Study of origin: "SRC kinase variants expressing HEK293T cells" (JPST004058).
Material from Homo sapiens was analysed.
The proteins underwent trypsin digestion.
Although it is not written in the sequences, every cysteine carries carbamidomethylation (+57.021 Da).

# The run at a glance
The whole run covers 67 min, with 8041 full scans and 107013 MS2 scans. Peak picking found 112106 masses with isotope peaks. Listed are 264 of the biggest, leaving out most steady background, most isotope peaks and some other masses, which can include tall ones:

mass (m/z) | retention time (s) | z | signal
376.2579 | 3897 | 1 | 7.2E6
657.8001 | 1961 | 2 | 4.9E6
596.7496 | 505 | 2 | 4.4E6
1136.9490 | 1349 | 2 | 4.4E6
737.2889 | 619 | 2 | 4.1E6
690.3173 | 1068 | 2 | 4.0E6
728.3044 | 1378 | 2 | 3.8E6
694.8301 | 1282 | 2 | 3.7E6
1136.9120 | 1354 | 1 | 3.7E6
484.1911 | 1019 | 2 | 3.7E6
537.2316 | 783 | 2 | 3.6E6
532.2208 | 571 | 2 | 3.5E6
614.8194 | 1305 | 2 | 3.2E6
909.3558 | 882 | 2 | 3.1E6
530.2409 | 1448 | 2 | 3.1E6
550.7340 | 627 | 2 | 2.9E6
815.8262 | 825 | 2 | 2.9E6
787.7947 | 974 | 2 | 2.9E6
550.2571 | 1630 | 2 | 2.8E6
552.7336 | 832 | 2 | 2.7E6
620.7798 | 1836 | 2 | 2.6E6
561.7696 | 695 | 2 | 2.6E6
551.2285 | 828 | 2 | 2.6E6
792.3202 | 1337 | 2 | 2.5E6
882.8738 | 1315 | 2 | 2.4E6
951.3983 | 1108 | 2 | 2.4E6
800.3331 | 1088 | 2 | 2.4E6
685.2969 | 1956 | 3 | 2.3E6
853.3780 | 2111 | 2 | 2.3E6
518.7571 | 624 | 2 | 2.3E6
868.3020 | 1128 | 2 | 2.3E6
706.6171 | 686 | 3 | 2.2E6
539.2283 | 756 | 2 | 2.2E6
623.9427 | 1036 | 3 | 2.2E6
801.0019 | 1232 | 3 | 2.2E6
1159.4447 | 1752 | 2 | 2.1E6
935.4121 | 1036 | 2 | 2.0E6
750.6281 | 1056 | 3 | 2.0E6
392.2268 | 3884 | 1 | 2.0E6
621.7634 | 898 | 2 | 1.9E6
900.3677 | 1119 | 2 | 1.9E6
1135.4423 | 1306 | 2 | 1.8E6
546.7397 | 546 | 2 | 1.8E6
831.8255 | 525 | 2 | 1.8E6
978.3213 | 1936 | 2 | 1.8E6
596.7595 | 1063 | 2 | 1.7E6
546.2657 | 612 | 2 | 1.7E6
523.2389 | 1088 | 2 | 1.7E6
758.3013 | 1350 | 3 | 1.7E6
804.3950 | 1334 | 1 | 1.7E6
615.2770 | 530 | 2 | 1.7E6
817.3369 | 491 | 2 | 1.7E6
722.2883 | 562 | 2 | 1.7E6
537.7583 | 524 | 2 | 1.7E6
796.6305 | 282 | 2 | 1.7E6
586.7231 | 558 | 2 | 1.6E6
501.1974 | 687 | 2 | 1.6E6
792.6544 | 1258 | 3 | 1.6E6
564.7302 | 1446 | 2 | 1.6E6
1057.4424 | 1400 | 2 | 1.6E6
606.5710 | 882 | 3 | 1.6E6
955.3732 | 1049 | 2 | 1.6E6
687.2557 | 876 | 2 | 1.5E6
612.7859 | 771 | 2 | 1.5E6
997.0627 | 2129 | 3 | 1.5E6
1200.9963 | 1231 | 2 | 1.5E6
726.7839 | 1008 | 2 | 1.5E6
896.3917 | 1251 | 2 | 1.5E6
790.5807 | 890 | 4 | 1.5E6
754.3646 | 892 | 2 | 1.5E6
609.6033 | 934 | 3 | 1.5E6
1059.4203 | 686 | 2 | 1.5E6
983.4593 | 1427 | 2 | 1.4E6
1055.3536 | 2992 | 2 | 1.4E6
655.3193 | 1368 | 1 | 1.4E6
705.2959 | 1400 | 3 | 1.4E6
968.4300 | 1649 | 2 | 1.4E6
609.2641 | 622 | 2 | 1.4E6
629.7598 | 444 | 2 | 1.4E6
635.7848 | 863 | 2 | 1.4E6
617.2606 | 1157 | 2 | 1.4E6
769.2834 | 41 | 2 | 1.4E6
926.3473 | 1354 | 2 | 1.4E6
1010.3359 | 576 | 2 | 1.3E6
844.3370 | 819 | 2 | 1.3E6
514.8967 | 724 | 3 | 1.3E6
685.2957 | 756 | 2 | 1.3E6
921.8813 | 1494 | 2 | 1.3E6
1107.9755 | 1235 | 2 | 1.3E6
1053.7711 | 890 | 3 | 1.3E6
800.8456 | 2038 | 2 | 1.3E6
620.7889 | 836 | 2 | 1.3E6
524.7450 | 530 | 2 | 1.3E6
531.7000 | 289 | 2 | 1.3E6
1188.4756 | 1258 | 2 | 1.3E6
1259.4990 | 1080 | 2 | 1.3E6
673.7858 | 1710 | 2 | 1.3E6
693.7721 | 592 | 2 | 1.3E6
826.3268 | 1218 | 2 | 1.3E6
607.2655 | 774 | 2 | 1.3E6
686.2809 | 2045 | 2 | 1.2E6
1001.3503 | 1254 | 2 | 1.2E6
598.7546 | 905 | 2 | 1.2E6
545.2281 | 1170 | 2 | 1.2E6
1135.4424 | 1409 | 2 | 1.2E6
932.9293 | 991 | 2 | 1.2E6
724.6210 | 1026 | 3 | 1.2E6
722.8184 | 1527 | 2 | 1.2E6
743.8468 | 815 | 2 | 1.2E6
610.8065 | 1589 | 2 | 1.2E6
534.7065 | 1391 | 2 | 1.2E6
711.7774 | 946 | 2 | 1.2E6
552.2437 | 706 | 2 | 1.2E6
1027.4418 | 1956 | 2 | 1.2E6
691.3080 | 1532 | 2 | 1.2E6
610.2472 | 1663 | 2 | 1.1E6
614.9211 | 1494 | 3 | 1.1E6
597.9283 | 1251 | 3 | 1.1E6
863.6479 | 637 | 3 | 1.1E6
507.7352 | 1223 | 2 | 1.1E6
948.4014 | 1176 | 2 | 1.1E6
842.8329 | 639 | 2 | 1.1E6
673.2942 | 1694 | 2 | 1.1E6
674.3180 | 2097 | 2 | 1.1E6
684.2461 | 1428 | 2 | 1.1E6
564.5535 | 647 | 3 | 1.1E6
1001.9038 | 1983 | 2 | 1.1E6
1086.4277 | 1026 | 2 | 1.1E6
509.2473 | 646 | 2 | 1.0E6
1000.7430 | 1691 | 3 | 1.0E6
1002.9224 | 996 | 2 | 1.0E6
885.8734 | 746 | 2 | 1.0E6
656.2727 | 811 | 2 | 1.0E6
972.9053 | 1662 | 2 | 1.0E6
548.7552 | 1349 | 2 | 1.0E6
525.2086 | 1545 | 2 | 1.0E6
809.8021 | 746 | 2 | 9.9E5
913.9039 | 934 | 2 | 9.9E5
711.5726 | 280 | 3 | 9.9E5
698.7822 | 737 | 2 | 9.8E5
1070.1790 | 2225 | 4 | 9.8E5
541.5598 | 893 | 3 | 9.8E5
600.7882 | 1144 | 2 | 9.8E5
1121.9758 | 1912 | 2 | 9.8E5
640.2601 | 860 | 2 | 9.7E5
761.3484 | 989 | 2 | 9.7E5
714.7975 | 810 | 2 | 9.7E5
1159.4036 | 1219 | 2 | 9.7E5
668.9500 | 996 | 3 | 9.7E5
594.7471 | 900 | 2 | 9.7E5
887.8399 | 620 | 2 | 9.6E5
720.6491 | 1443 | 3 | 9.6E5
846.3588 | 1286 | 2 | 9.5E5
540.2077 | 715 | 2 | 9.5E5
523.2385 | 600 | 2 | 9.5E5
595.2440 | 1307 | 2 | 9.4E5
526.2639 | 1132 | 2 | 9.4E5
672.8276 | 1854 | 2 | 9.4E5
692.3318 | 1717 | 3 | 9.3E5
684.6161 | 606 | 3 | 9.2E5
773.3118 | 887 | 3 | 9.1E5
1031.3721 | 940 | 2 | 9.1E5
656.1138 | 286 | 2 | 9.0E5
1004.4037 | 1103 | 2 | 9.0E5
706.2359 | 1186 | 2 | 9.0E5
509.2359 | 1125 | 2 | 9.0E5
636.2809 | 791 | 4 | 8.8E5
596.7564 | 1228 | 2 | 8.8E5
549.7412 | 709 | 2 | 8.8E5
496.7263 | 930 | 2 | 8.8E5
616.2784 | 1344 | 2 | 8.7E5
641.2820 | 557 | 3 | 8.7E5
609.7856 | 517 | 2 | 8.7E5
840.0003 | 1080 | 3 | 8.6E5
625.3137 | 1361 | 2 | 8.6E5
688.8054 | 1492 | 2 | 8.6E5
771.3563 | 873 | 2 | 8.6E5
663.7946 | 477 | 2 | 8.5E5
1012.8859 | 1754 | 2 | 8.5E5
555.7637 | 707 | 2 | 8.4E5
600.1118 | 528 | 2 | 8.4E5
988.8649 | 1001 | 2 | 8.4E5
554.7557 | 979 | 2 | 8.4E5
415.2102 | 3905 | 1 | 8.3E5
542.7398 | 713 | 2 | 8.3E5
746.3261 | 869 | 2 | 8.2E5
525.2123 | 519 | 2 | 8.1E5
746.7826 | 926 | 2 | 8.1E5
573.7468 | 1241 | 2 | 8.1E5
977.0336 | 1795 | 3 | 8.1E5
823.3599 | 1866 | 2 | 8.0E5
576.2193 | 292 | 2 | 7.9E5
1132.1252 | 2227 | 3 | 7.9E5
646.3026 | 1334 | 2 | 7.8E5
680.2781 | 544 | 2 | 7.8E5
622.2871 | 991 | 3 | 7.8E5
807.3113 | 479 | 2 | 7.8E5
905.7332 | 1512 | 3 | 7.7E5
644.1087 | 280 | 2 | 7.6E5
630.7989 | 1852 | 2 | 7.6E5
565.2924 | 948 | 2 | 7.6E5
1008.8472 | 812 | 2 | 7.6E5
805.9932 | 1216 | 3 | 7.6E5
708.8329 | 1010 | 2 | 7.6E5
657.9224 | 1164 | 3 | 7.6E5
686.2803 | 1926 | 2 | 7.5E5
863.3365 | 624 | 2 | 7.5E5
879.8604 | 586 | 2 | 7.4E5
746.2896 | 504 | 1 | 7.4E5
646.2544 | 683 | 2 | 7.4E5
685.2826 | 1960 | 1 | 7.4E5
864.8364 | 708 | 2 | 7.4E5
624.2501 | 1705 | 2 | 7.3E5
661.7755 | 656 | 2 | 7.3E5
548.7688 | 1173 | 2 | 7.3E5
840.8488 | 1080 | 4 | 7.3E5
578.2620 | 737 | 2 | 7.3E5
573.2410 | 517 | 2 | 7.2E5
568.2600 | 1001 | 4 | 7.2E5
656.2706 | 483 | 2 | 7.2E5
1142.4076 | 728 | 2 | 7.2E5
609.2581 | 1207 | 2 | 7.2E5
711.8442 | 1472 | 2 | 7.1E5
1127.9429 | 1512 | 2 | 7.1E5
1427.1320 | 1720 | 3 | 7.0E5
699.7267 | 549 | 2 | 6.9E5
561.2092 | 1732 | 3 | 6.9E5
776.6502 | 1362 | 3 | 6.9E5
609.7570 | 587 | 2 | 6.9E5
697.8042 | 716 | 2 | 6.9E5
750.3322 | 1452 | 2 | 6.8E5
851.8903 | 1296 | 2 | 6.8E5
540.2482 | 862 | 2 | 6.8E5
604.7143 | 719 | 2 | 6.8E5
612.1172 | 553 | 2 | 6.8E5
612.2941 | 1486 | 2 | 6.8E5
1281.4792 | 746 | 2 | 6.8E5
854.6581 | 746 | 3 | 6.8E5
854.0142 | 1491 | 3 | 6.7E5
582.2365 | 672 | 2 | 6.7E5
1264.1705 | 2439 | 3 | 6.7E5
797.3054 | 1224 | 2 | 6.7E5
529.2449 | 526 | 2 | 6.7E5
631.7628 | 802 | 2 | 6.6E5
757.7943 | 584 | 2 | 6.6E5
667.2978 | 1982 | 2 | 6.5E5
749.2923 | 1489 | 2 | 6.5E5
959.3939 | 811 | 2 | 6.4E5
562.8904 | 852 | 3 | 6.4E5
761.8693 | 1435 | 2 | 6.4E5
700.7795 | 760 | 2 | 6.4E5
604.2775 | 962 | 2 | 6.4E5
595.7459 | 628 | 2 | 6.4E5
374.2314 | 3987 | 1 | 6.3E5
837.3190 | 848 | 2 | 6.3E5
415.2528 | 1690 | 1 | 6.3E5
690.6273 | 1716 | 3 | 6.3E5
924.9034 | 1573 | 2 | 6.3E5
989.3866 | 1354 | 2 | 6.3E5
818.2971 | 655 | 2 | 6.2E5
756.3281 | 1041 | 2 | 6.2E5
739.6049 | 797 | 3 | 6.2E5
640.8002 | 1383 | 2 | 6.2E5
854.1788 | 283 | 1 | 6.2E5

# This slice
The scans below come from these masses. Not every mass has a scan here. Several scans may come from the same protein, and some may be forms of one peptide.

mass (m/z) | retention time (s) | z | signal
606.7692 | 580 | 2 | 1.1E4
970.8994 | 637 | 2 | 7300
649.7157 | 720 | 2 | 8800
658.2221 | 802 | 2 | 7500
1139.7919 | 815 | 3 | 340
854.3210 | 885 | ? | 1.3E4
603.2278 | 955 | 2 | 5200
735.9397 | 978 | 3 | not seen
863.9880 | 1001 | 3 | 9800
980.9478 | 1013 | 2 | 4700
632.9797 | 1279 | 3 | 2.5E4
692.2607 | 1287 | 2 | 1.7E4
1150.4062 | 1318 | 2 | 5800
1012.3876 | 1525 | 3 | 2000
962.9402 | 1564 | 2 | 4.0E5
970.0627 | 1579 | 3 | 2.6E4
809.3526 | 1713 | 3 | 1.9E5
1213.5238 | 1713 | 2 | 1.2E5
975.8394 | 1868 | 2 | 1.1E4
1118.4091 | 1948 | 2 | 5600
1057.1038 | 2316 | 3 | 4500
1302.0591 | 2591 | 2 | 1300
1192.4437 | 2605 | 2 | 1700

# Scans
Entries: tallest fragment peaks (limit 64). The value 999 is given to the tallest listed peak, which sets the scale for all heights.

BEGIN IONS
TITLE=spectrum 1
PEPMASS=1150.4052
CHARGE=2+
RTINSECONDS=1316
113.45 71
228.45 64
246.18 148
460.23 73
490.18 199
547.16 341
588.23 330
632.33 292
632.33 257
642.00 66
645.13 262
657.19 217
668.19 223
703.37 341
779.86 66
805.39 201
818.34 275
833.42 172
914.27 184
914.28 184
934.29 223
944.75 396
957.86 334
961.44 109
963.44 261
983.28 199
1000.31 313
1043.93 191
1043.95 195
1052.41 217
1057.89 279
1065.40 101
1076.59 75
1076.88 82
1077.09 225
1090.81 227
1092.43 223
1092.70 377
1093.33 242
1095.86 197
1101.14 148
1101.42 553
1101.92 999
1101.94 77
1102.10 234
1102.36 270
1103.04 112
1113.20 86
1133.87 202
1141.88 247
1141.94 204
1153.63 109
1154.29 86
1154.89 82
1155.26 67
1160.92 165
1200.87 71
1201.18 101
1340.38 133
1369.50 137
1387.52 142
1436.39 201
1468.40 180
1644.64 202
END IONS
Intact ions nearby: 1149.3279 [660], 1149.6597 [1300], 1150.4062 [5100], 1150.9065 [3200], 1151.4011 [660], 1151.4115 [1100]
Possible peptides:
#1 AESSDS(ph)GAES(ph)EEEEAQEEVK (75%)
#2 AESS(ph)DSGAES(ph)EEEEAQEEVK (10%)
These differ only in where the modification sits.
Protein: Acyl-CoA-binding domain-containing protein 5 (ACBD5, Q5T8D3)
Matched peaks for the leading candidate:
1101.92	parent-H3PO4²⁺ 13C
1101.42	parent-H3PO4²⁺
703.37	y_6
957.86	y_17-H3PO4²⁺
632.33	y_5
1141.88	parent-NH3²⁺
490.18	b_5
983.28	b_10-H3PO4
914.28	b_9
1468.40	b_13
246.18	y_2
1369.50	y_11-NH3
961.44	y_8

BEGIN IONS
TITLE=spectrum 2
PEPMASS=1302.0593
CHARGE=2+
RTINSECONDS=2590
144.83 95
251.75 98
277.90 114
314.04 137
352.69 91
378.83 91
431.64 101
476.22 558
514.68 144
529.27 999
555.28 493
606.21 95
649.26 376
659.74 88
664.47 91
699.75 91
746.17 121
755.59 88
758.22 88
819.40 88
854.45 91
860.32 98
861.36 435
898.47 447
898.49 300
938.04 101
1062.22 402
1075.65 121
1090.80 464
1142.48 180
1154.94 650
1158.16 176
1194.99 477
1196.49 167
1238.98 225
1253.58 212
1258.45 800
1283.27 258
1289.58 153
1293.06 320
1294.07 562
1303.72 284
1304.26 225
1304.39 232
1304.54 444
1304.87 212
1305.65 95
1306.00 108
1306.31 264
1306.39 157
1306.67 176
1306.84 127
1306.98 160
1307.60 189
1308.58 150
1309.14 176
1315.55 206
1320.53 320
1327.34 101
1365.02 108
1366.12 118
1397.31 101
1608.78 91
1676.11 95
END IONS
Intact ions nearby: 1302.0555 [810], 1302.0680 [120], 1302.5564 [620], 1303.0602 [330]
Possible peptides:
#1 VLAEDEELY(ph)GDFEDLETGDVHK (60%)
Protein: Ribosome biogenesis protein BMS1 homolog (BMS1, Q14692), if the peptide is right
Matched peaks:
555.28	y_5
898.47	y_8
1293.06	parent-H2O²⁺
1142.48	b_9
1289.58	y_11

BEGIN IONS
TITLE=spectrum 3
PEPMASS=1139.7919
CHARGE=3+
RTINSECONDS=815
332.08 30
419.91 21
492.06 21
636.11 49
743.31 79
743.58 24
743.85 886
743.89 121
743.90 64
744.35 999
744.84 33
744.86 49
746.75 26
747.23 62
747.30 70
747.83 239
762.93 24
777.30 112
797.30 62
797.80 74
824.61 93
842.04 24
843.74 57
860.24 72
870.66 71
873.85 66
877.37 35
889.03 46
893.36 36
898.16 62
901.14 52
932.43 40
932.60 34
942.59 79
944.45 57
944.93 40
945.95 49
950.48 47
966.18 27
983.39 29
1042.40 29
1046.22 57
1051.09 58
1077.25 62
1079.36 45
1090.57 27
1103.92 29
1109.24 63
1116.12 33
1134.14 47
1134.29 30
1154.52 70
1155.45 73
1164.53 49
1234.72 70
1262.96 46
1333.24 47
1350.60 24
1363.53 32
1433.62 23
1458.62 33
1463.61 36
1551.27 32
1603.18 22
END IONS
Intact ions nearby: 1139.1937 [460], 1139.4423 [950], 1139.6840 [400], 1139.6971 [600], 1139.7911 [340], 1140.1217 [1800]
Possible peptides: not identified

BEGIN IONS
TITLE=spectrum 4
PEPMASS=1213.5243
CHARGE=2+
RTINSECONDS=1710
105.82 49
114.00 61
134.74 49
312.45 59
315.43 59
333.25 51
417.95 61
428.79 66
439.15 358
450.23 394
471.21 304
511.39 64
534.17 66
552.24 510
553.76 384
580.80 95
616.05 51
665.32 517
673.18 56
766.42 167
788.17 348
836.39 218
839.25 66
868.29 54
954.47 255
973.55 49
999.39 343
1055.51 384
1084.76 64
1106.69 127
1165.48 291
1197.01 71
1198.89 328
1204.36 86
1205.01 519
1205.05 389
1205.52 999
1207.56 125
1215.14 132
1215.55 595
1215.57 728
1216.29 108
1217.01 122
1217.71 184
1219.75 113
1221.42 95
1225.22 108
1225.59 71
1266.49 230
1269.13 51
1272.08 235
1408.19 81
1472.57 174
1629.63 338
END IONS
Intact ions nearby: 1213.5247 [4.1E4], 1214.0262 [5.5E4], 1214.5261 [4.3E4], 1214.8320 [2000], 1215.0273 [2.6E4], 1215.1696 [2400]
Possible peptides:
#1 HGDEIITSTTSNYETQTFSS(ph)K (40%)
#2 HGDEIITSTTSNYETQTFS(ph)SK (30%)
#3 HGDEIITSTTSNY(ph)ETQTFSSK (10%)
These differ only in where the modification sits.
Protein: Pre-mRNA-processing-splicing factor 8 (PRPF8, Q6P2Q9)
Matched peaks for the leading candidate:
1205.52	parent-NH3²⁺ 13C
1205.01	parent-NH3²⁺
665.32	b_6
552.24	b_5
450.23	y_4-H3PO4
1055.51	b_10
439.15	b_4
954.47	b_9
1266.49	y_10-H2O
1472.57	y_12

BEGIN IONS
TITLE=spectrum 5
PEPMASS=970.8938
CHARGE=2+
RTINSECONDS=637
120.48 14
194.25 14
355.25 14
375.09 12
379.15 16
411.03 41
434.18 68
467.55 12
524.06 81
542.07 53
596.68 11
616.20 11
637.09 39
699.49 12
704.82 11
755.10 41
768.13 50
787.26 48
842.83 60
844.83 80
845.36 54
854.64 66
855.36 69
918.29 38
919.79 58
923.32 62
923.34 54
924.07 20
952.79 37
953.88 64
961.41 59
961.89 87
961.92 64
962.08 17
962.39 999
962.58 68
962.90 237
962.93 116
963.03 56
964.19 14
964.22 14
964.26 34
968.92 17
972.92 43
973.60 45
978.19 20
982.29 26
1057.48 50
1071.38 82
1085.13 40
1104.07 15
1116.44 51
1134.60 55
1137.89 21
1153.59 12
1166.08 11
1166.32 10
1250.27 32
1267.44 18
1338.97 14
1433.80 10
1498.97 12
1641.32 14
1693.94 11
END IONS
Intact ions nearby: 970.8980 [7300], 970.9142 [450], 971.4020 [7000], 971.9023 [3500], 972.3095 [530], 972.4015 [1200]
Possible peptides: unidentified

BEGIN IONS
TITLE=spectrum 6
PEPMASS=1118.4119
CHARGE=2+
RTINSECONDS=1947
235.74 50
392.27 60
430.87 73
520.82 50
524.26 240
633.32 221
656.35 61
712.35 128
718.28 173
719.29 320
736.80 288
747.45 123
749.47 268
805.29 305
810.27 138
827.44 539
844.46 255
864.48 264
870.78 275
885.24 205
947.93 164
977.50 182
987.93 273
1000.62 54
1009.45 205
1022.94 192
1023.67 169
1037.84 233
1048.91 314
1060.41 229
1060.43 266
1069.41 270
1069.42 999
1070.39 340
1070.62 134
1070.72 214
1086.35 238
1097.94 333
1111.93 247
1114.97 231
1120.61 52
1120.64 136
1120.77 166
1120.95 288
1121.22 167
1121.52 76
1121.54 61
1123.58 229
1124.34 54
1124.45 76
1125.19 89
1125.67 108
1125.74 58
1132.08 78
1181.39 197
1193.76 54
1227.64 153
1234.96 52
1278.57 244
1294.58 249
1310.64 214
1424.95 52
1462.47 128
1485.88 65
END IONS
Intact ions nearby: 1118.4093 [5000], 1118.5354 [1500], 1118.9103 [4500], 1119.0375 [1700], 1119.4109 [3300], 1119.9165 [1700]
Possible peptides:
#1 NAY(ph)SSSHLEPESS(ph)SQHCR (15%)
#2 NAY(ph)SSSHLEPESSS(ph)QHCR (15%)
#3 NAY(ph)SSSHLEPES(ph)SSQHCR (10%)
These differ only in where the modification sits.
Protein: FERM domain-containing protein 4B (FRMD4B, Q9Y2L6), if the peptide is right
Matched peaks for the leading candidate:
1069.42	parent-H3PO4²⁺
1070.39	y_8
1069.41	b_9
810.27	b_14-NH3²⁺

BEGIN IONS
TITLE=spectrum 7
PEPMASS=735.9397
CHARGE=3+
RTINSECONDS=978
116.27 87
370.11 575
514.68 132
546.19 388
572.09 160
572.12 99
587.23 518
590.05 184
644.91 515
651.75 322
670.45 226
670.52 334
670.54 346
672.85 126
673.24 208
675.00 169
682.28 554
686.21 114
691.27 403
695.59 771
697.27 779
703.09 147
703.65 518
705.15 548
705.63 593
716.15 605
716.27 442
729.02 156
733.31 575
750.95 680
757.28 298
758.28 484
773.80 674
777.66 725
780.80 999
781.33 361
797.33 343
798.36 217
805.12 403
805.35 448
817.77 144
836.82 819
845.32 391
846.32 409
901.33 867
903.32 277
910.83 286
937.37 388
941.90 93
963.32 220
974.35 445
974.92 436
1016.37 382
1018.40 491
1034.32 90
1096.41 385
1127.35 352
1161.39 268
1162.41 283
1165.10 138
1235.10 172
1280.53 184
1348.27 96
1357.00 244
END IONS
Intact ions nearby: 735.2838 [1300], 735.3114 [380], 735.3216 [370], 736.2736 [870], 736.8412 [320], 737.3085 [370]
Possible peptides:
#1 EEEEEEEENRMS(ph)EEAEK (90%)
Protein: Protein FAM177A1 (FAM177A1, Q8N128)
Matched peaks:
780.80	y_12²⁺
901.33	y_14-NH3²⁺
836.82	y_13-NH3²⁺
587.23	y_9²⁺
805.35	y_7-H3PO4
974.35	y_15²⁺
716.27	y_11²⁺
845.32	y_13²⁺
651.75	y_10²⁺
903.32	y_7

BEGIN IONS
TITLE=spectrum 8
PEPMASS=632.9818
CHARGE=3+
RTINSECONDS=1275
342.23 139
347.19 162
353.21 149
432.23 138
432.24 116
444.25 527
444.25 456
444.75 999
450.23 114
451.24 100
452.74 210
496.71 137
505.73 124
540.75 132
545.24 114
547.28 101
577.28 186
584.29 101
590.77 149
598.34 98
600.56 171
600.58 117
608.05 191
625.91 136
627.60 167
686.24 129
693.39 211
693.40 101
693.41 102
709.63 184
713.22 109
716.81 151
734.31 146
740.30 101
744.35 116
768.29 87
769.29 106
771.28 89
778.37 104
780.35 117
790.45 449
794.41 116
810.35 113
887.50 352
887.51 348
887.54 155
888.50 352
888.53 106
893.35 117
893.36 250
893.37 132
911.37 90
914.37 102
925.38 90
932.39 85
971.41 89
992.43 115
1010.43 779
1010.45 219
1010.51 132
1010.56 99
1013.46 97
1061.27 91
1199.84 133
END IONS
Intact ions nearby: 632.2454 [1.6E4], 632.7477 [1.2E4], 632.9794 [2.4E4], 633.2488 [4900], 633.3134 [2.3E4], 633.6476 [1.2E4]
Possible peptides:
#1 NKPGPY(ph)SSVPPPSAPPPK (60%)
Protein: Nucleolar and coiled-body phosphoprotein 1 (NOLC1, Q14978), if the peptide is right
Matched peaks:
1010.43	b_9
444.25	y_9²⁺
790.45	y_8
887.50	y_9
888.50	y_9 13C
893.36	b_8-H2O
693.39	y_7
496.71	b_9-H2O²⁺
505.73	b_9²⁺
992.43	b_9-H2O
545.24	b_10-H2O²⁺
547.28	int. PPPSAP
911.37	b_8

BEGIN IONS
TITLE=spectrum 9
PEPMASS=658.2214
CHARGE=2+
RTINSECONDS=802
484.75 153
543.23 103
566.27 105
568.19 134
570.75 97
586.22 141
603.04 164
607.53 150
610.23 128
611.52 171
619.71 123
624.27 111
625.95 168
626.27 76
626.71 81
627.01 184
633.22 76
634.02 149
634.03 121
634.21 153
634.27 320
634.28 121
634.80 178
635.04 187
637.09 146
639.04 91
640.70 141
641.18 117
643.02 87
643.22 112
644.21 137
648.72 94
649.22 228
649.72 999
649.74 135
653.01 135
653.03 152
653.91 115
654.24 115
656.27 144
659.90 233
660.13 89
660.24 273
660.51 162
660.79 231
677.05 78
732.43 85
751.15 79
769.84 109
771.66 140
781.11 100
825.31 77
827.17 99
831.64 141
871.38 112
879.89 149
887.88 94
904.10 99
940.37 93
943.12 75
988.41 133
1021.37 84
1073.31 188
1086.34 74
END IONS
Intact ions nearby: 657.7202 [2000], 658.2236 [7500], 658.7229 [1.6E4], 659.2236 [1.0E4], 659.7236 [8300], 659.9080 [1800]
Possible peptides: no peptide assigned

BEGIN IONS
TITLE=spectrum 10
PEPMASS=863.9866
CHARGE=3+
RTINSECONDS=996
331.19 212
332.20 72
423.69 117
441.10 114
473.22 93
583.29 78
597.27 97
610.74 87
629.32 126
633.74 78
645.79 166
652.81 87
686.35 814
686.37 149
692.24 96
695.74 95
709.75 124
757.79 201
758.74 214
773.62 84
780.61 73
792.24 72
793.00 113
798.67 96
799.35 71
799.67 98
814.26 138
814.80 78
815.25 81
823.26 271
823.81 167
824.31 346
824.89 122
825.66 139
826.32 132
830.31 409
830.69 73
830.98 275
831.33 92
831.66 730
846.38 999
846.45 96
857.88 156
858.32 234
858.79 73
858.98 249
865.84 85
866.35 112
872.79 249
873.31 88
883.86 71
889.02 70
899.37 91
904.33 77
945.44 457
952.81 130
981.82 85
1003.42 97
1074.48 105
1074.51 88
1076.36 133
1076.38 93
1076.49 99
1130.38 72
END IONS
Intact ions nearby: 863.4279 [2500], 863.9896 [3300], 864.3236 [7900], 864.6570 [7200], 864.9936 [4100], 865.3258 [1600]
Possible peptides:
#1 HTPNTS(ph)DNEGS(ph)DTEVCGPNSPSK (35%)
#2 HT(ph)PNTSDNEGS(ph)DTEVCGPNSPSK (35%)
#3 HTPNT(ph)SDNEGS(ph)DTEVCGPNSPSK (15%)
These differ only in where the modification sits.
Protein: PDZ domain-containing protein 8 (PDZD8, Q8NEN9), if the peptide is right
Matched peaks for the leading candidate:
846.38	y_8
686.35	y_7
945.44	y_9
823.26	b_14²⁺
872.79	b_15²⁺
858.32	parent-NH3³⁺
758.74	b_13²⁺
331.19	y_3
757.79	y_14²⁺
823.81	b_15-H3PO4²⁺
645.79	y_12²⁺
814.26	b_14-H2O²⁺
1076.36	b_9
952.81	b_16²⁺
629.32	y_6
709.75	b_13-H3PO4²⁺
423.69	y_8²⁺
441.10	int. GS(ph)DT
1074.48	y_10
473.22	y_9²⁺
831.33	parent-H3PO4³⁺
1130.38	b_20²⁺

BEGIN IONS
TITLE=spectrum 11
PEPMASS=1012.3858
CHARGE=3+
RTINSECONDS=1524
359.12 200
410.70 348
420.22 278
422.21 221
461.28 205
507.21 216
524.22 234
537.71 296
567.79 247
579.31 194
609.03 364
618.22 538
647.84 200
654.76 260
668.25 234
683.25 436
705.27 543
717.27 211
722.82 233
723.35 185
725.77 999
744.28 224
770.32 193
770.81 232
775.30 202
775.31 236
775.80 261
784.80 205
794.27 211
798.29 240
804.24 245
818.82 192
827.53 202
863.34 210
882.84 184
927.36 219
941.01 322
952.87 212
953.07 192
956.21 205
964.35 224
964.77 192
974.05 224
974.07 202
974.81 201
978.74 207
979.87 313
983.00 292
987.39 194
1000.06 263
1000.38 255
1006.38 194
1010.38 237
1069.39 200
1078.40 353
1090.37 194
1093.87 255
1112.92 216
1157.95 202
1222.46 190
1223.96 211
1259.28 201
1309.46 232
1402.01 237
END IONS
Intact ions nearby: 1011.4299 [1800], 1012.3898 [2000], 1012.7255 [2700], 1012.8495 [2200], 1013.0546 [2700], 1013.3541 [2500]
Possible peptides:
#1 SSSSASSEASETCQSVSECSS(ph)PTSDWSK (75%)
Protein: Protein MTSS 2 (MTSS2, Q765P7), if the peptide is right
Matched peaks:
725.77	y_12²⁺
705.27	b_8-H2O
410.70	y_7²⁺
537.71	y_9²⁺
420.22	y_3
775.80	y_13²⁺ 13C
1010.38	b_11
507.21	b_6
1112.92	y_19-NH3²⁺
863.34	b_10-H2O
775.30	y_13²⁺
1069.39	y_18-NH3²⁺
987.39	y_8
1006.38	parent-H2O³⁺
818.82	y_14²⁺
882.84	y_15²⁺

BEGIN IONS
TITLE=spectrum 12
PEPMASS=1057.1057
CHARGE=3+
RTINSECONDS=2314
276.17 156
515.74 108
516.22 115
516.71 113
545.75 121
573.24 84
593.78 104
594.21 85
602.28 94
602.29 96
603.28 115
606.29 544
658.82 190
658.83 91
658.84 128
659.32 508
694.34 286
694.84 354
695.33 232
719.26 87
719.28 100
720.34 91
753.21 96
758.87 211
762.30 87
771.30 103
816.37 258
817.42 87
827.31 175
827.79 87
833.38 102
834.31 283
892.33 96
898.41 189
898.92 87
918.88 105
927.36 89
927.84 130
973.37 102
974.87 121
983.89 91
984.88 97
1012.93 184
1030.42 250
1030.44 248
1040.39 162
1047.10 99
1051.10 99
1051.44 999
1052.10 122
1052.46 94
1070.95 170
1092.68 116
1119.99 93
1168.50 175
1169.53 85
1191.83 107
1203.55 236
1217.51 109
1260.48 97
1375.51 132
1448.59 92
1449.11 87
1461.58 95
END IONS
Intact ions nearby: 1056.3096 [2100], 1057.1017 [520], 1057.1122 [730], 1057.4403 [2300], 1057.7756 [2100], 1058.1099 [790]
Possible peptides:
#1 HLEPEPEEEIIAEDYDDDPVDY(ph)EATR (99%)
Protein: Polyglutamine-binding protein 1 (PQBP1, O60828)
Matched peaks:
1051.44	parent-NH3³⁺
606.29	b_5
694.84	b_12²⁺ 13C
694.34	b_12²⁺
834.31	y_6
816.37	b_14²⁺
1030.42	y_8
1203.55	b_10
758.87	b_13²⁺
658.82	b_11²⁺
1012.93	b_17²⁺
1168.50	b_20²⁺
827.31	y_13²⁺
276.17	y_2
1375.51	y_11
974.87	y_16-H2O²⁺
545.75	b_9²⁺
719.28	y_5
1051.10	parent-H2O³⁺
1260.48	y_10
602.28	b_10²⁺
983.89	y_16²⁺
573.24	y_9²⁺

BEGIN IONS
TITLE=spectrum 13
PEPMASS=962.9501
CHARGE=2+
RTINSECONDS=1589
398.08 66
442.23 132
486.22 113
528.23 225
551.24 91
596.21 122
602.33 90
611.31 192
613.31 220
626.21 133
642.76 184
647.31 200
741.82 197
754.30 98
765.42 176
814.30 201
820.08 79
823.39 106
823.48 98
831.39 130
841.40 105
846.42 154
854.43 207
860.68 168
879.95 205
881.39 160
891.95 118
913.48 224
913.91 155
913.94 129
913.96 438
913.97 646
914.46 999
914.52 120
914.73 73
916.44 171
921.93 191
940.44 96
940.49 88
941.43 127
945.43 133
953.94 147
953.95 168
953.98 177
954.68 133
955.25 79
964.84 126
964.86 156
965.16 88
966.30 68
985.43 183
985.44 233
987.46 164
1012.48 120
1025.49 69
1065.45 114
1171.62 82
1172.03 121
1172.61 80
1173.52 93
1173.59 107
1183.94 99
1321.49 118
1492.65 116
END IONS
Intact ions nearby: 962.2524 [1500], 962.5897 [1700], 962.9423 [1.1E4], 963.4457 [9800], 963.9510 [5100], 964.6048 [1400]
Possible peptides:
#1 S(ph)TEEVKPIDENLGQTGK (80%)
#2 ST(ph)EEVKPIDENLGQTGK (10%)
These differ only in where the modification sits.
Protein: Acyl-CoA-binding domain-containing protein 5 (ACBD5, Q5T8D3)
Matched peaks for the leading candidate:
913.96	parent-H3PO4²⁺
528.23	b_5-H3PO4
881.39	b_16-NH3²⁺
846.42	y_8
953.94	parent-H2O²⁺
626.21	b_5
1492.65	b_13
754.30	b_6
1171.62	y_11

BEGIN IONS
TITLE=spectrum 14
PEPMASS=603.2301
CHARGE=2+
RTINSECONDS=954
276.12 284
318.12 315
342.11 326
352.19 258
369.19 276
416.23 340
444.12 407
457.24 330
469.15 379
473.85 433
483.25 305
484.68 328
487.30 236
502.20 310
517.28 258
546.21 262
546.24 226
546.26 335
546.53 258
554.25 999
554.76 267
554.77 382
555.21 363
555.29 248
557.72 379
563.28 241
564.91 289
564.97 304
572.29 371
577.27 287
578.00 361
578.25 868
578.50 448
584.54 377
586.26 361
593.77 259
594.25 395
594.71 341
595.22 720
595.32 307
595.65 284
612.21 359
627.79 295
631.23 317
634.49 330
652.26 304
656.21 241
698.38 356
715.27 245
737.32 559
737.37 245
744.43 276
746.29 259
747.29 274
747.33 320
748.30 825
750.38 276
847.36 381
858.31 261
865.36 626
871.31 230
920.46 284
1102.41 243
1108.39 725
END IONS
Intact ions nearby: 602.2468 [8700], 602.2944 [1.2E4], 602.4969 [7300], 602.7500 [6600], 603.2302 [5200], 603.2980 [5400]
Possible peptides:
#1 PY(ph)QCIECR (65%)
#2 PY(ph)QCNVCGK (35%)
The fragments do not clearly separate these candidates.
Protein: Zinc finger protein 544 (ZNF544, Q6NX49), if the peptide is right
Matched peaks for the leading candidate:
554.25	parent-H3PO4²⁺
1108.39	y_7
865.36	y_6
847.36	y_6-H2O
469.15	b_3
594.71	parent-NH3²⁺
318.12	y_2-NH3
577.27	y_4
871.31	b_6

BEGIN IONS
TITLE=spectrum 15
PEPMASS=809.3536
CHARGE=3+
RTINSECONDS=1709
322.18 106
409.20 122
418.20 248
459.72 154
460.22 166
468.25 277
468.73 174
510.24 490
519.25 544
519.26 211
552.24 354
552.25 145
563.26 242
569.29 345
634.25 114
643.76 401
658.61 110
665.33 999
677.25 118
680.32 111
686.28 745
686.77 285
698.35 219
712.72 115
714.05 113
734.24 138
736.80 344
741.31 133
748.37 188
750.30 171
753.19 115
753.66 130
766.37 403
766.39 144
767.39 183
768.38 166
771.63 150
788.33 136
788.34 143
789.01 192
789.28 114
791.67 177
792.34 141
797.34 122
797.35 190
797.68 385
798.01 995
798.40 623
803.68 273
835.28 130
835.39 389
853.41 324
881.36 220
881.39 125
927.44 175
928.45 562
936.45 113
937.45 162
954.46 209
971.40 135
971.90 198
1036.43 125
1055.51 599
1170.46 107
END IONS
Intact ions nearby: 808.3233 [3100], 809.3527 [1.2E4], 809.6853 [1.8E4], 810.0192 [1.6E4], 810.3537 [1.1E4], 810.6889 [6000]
Possible peptides:
#1 HGDEIITSTTSNY(ph)ETQTFSSK (90%)
#2 HGDEIITSTTS(ph)NYETQTFSSK (5%)
These differ only in where the modification sits.
Protein: Pre-mRNA-processing-splicing factor 8 (PRPF8, Q6P2Q9)
Matched peaks for the leading candidate:
665.33	b_6
686.28	y_11²⁺
798.40	y_7
1055.51	b_10
519.25	b_10-H2O²⁺
766.37	b_7
835.39	b_8-H2O
552.24	b_5
569.29	y_5
736.80	y_12²⁺
853.41	b_8
468.25	y_4
803.68	parent-NH3³⁺
418.20	b_8-H2O²⁺
881.36	y_15²⁺
954.46	b_9
971.90	b_17-NH3²⁺ 13C
748.37	b_7-H2O
927.44	y_8
468.73	b_9-H2O²⁺
750.30	b_13²⁺
971.40	b_17-NH3²⁺
741.31	b_13-H2O²⁺
634.25	y_10-NH3²⁺
936.45	b_9-H2O
680.32	y_6-NH3
1170.46	y_9

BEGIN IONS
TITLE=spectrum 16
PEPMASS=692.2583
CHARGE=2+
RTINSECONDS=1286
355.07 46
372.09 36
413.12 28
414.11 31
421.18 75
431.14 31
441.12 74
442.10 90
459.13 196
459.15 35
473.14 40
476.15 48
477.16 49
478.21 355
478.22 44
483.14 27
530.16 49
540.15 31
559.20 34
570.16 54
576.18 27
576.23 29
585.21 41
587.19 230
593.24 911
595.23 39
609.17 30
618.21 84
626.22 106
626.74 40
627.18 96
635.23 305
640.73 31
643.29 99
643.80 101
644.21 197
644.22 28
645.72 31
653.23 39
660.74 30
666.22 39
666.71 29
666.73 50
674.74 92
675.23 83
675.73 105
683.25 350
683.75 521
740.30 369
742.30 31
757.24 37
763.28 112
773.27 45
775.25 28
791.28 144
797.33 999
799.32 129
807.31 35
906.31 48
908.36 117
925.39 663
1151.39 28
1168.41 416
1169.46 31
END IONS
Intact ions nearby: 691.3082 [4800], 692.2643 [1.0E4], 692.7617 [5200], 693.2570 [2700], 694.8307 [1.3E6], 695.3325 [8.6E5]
Possible peptides:
#1 FVS(ph)M(ox)ETDSDEK (55%)
Protein: Brefeldin A-inhibited guanine nucleotide-exchange protein 3 (ARFGEF3, Q5TH69), if the peptide is right
Matched peaks:
593.24	y_5
683.75	parent-NH3²⁺
478.21	y_4
683.25	parent-H2O²⁺
791.28	b_6
626.22	b_5-CH4SO
906.31	b_7
773.27	b_6-H2O

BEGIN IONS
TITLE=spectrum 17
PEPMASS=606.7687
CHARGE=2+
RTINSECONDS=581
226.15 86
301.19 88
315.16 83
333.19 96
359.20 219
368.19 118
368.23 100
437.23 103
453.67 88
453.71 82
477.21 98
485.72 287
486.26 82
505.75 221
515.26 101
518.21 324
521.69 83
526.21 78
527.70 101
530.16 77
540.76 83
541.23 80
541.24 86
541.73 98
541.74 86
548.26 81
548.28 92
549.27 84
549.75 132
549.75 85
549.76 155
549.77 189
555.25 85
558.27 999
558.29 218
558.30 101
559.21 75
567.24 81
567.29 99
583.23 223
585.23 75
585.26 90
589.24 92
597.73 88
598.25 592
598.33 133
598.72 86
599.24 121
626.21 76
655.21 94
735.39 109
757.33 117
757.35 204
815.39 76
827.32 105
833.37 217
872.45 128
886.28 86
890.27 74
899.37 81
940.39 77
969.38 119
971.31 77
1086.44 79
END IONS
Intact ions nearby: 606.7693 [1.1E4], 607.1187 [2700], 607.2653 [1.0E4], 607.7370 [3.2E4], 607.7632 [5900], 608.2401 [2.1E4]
Possible peptides:
#1 KGEPAY(ph)ENPK (60%)
Protein: Autism susceptibility gene 2 protein (AUTS2, Q8WXX7), if the peptide is right
Matched peaks:
598.25	parent-NH3²⁺
969.38	b_8
226.15	y_2-H2O
315.16	b_3

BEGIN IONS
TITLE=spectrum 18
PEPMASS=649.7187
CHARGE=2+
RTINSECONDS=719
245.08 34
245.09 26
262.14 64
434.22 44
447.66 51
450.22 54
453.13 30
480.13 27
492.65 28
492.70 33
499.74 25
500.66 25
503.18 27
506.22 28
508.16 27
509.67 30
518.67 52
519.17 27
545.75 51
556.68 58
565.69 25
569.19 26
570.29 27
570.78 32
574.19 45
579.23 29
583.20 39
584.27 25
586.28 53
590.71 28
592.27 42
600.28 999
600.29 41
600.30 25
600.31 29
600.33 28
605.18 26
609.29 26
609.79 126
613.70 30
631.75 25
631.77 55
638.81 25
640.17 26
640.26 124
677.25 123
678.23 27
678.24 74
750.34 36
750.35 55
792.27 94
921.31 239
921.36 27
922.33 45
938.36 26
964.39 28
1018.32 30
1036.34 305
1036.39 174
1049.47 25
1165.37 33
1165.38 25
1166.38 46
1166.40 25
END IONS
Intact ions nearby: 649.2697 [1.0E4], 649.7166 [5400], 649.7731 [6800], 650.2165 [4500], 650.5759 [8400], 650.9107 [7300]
Possible peptides:
#1 NRYY(ph)DEDED (85%)
#2 NRY(ph)YDEDED (10%)
These differ only in where the modification sits.
Protein: LIM domain and actin-binding protein 1 (LIMA1, Q9UHB6)
Matched peaks for the leading candidate:
1036.34	b_7
921.31	b_6
677.25	b_4
792.27	b_5
518.67	b_7²⁺
1166.38	y_8-H2O
574.19	b_8-H2O²⁺
434.22	b_3
583.20	b_8²⁺
245.08	y_2-H2O
1018.32	b_7-H2O
509.67	b_7-H2O²⁺
678.23	int. RYY(ph)D
1165.38	b_8

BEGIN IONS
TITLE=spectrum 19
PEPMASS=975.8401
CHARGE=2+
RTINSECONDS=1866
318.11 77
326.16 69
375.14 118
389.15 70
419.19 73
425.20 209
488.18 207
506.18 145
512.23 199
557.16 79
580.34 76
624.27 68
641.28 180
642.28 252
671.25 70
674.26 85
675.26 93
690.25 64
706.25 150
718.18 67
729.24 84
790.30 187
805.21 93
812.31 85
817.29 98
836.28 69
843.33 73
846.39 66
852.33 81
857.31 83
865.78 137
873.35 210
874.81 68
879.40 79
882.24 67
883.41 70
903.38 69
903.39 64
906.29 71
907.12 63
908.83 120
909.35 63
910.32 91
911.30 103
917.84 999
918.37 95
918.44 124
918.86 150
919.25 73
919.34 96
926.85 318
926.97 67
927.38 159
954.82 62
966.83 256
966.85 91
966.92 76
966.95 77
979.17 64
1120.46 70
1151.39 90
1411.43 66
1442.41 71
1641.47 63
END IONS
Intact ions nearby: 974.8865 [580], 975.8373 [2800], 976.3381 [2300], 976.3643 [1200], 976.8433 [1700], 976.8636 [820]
Possible peptides:
#1 MADTSS(ph)MDEDFESDYK (70%)
#2 MADTS(ph)SMDEDFESDYK (20%)
#3 MADT(ph)SSMDEDFESDYK (5%)
These differ only in where the modification sits.
Protein: Ubiquitin carboxyl-terminal hydrolase 32 (USP32, Q8NFA0)
Matched peaks for the leading candidate:
926.85	parent-H3PO4²⁺
966.83	parent-H2O²⁺
425.20	y_3
488.18	b_5-H2O
512.23	y_4
641.28	y_5
706.25	b_7-H3PO4
506.18	b_5
865.78	y_14-H2O²⁺
817.29	y_13²⁺
910.32	y_15²⁺
674.26	y_11-H3PO4²⁺
318.11	b_3
919.25	b_8
903.38	y_7
874.81	y_14²⁺
1641.47	b_14

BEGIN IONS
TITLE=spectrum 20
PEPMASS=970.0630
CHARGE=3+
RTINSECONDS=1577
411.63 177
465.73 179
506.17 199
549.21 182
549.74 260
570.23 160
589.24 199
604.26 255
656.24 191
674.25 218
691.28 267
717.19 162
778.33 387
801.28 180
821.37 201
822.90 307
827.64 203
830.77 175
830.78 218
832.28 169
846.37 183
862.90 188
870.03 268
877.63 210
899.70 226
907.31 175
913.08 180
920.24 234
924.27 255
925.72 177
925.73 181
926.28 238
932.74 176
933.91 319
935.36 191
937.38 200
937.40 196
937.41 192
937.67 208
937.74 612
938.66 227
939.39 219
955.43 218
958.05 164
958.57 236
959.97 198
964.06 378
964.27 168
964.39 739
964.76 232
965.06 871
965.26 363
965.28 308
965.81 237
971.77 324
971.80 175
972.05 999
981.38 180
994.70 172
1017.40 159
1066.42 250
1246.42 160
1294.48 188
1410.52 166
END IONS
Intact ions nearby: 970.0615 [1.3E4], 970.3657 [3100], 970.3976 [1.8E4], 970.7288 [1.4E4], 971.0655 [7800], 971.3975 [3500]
Possible peptides:
#1 VDSSTNSSPS(ph)PQQSESLS(ph)PAHTSDFR (20%)
#2 VDSSTNSSPS(ph)PQQSES(ph)LSPAHTSDFR (10%)
#3 VDSSTNSSPS(ph)PQQS(ph)ESLSPAHTSDFR (10%)
These differ only in where the modification sits.
Protein: B-cell CLL/lymphoma 7 protein family member B (BCL7B, Q9BQE9), if the peptide is right
Matched peaks for the leading candidate:
964.39	parent-NH3³⁺
937.74	parent-H3PO4³⁺ 13C
778.33	b_8
964.06	parent-H2O³⁺
933.91	y_16²⁺
691.28	b_7
604.26	b_6
674.25	b_7-NH3
937.40	parent-H3PO4³⁺
465.73	y_8²⁺
1017.40	y_17²⁺

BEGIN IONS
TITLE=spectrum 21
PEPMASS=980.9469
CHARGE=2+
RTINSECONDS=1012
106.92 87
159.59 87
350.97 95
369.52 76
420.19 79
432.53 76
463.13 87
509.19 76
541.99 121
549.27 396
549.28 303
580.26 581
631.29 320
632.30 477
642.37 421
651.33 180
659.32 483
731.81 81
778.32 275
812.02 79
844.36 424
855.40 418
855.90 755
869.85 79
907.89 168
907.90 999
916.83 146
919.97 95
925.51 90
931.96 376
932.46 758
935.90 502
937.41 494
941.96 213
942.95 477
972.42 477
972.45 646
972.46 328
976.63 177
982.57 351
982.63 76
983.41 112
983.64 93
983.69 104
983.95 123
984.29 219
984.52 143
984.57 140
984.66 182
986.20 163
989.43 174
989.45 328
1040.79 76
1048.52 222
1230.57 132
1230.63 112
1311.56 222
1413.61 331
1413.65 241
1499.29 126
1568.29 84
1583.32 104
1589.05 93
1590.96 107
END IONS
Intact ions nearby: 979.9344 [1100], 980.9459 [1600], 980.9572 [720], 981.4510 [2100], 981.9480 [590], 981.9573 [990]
Possible peptides:
#1 HNPTVTGHQEQTY(ph)LQK (90%)
Protein: La-related protein 4 (LARP4, Q71RC2)
Matched peaks:
907.90	b_15²⁺
932.46	parent-H3PO4²⁺ 13C
855.90	y_14²⁺ 13C
972.45	parent-NH3²⁺
972.42	y_7-NH3
855.40	y_14²⁺
931.96	parent-H3PO4²⁺
972.46	b_9
631.29	y_4
549.28	b_5
778.32	b_13-H2O²⁺
1311.56	y_10
989.43	y_7

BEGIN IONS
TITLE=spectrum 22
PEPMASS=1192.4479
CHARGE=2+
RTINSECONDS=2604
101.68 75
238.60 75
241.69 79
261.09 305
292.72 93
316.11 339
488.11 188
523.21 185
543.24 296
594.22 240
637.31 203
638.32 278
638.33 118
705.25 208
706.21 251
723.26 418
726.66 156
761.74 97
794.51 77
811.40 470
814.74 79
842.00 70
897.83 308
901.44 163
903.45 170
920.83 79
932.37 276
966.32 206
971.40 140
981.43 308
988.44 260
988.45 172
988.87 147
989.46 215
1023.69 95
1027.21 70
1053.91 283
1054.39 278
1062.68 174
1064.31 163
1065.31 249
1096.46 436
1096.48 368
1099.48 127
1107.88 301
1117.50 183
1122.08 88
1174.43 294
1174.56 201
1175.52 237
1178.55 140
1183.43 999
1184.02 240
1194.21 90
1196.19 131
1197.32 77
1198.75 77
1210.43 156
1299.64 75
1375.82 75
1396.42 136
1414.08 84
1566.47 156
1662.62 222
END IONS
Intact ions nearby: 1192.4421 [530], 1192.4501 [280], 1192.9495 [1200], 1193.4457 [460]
Possible peptides:
#1 EMFDAEY(ph)DEGESTYFDDLK (90%)
Protein: Ribosome biogenesis protein BMS1 homolog (BMS1, Q14692)
Matched peaks:
1183.43	parent-H2O²⁺
723.26	b_6
316.11	int. DAE
261.09	b_2
1053.91	y_17-NH3²⁺
594.22	b_5
705.25	b_6-H2O
637.31	y_5
488.11	int. EY(ph)D
1117.50	y_9
988.45	y_8
901.44	y_7
1566.47	b_13-H2O
988.87	y_16²⁺
1396.42	b_11
1099.48	y_9-H2O

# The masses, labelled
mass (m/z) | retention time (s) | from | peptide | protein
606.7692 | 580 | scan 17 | KGEPAY(ph)ENPK (uncertain) | AUTS2, if the peptide is right
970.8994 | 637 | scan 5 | unknown | -
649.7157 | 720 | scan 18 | NRYY(ph)DEDED (site uncertain) | LIMA1
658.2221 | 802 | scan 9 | unknown | -
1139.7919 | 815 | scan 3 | unknown | -
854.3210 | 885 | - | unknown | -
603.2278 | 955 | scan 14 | PY(ph)QCIECR (uncertain) | ZNF544, if the peptide is right
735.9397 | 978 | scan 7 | EEEEEEEENRMS(ph)EEAEK | FAM177A1
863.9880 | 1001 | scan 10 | HTPNTS(ph)DNEGS(ph)DTEVCGPNSPSK (only a guess) | PDZD8, if the peptide is right
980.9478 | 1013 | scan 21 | HNPTVTGHQEQTY(ph)LQK | LARP4
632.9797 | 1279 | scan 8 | NKPGPY(ph)SSVPPPSAPPPK (uncertain) | NOLC1, if the peptide is right
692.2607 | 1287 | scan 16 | FVS(ph)M(ox)ETDSDEK (uncertain) | ARFGEF3, if the peptide is right
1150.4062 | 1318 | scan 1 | AESSDS(ph)GAES(ph)EEEEAQEEVK (site uncertain) | ACBD5
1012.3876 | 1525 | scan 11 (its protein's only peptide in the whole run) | SSSSASSEASETCQSVSECSS(ph)PTSDWSK (uncertain) | MTSS2, if the peptide is right (rests on one peptide)
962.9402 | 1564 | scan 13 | S(ph)TEEVKPIDENLGQTGK (site uncertain) | ACBD5
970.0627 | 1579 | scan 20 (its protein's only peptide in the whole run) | VDSSTNSSPS(ph)PQQSESLS(ph)PAHTSDFR (only a guess) | BCL7B, if the peptide is right (rests on one peptide)
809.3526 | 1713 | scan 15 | HGDEIITSTTSNY(ph)ETQTFSSK (site uncertain) | PRPF8
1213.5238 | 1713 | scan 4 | HGDEIITSTTSNYETQTFSS(ph)K (site uncertain) | PRPF8
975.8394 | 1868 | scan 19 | MADTSS(ph)MDEDFESDYK (site uncertain) | USP32
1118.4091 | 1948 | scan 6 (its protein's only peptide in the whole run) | NAY(ph)SSSHLEPESS(ph)SQHCR (only a guess) | FRMD4B, if the peptide is right (rests on one peptide)
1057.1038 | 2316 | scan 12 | HLEPEPEEEIIAEDYDDDPVDY(ph)EATR | PQBP1
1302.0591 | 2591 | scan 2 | VLAEDEELY(ph)GDFEDLETGDVHK (uncertain) | BMS1, if the peptide is right
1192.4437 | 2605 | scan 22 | EMFDAEY(ph)DEGESTYFDDLK | BMS1

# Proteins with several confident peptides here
- Scans 1 and 13: 2 peptides of Acyl-CoA-binding domain-containing protein 5 (ACBD5, Q5T8D3). These scans cover residues 191-210 and 262-278 of its 534 residues.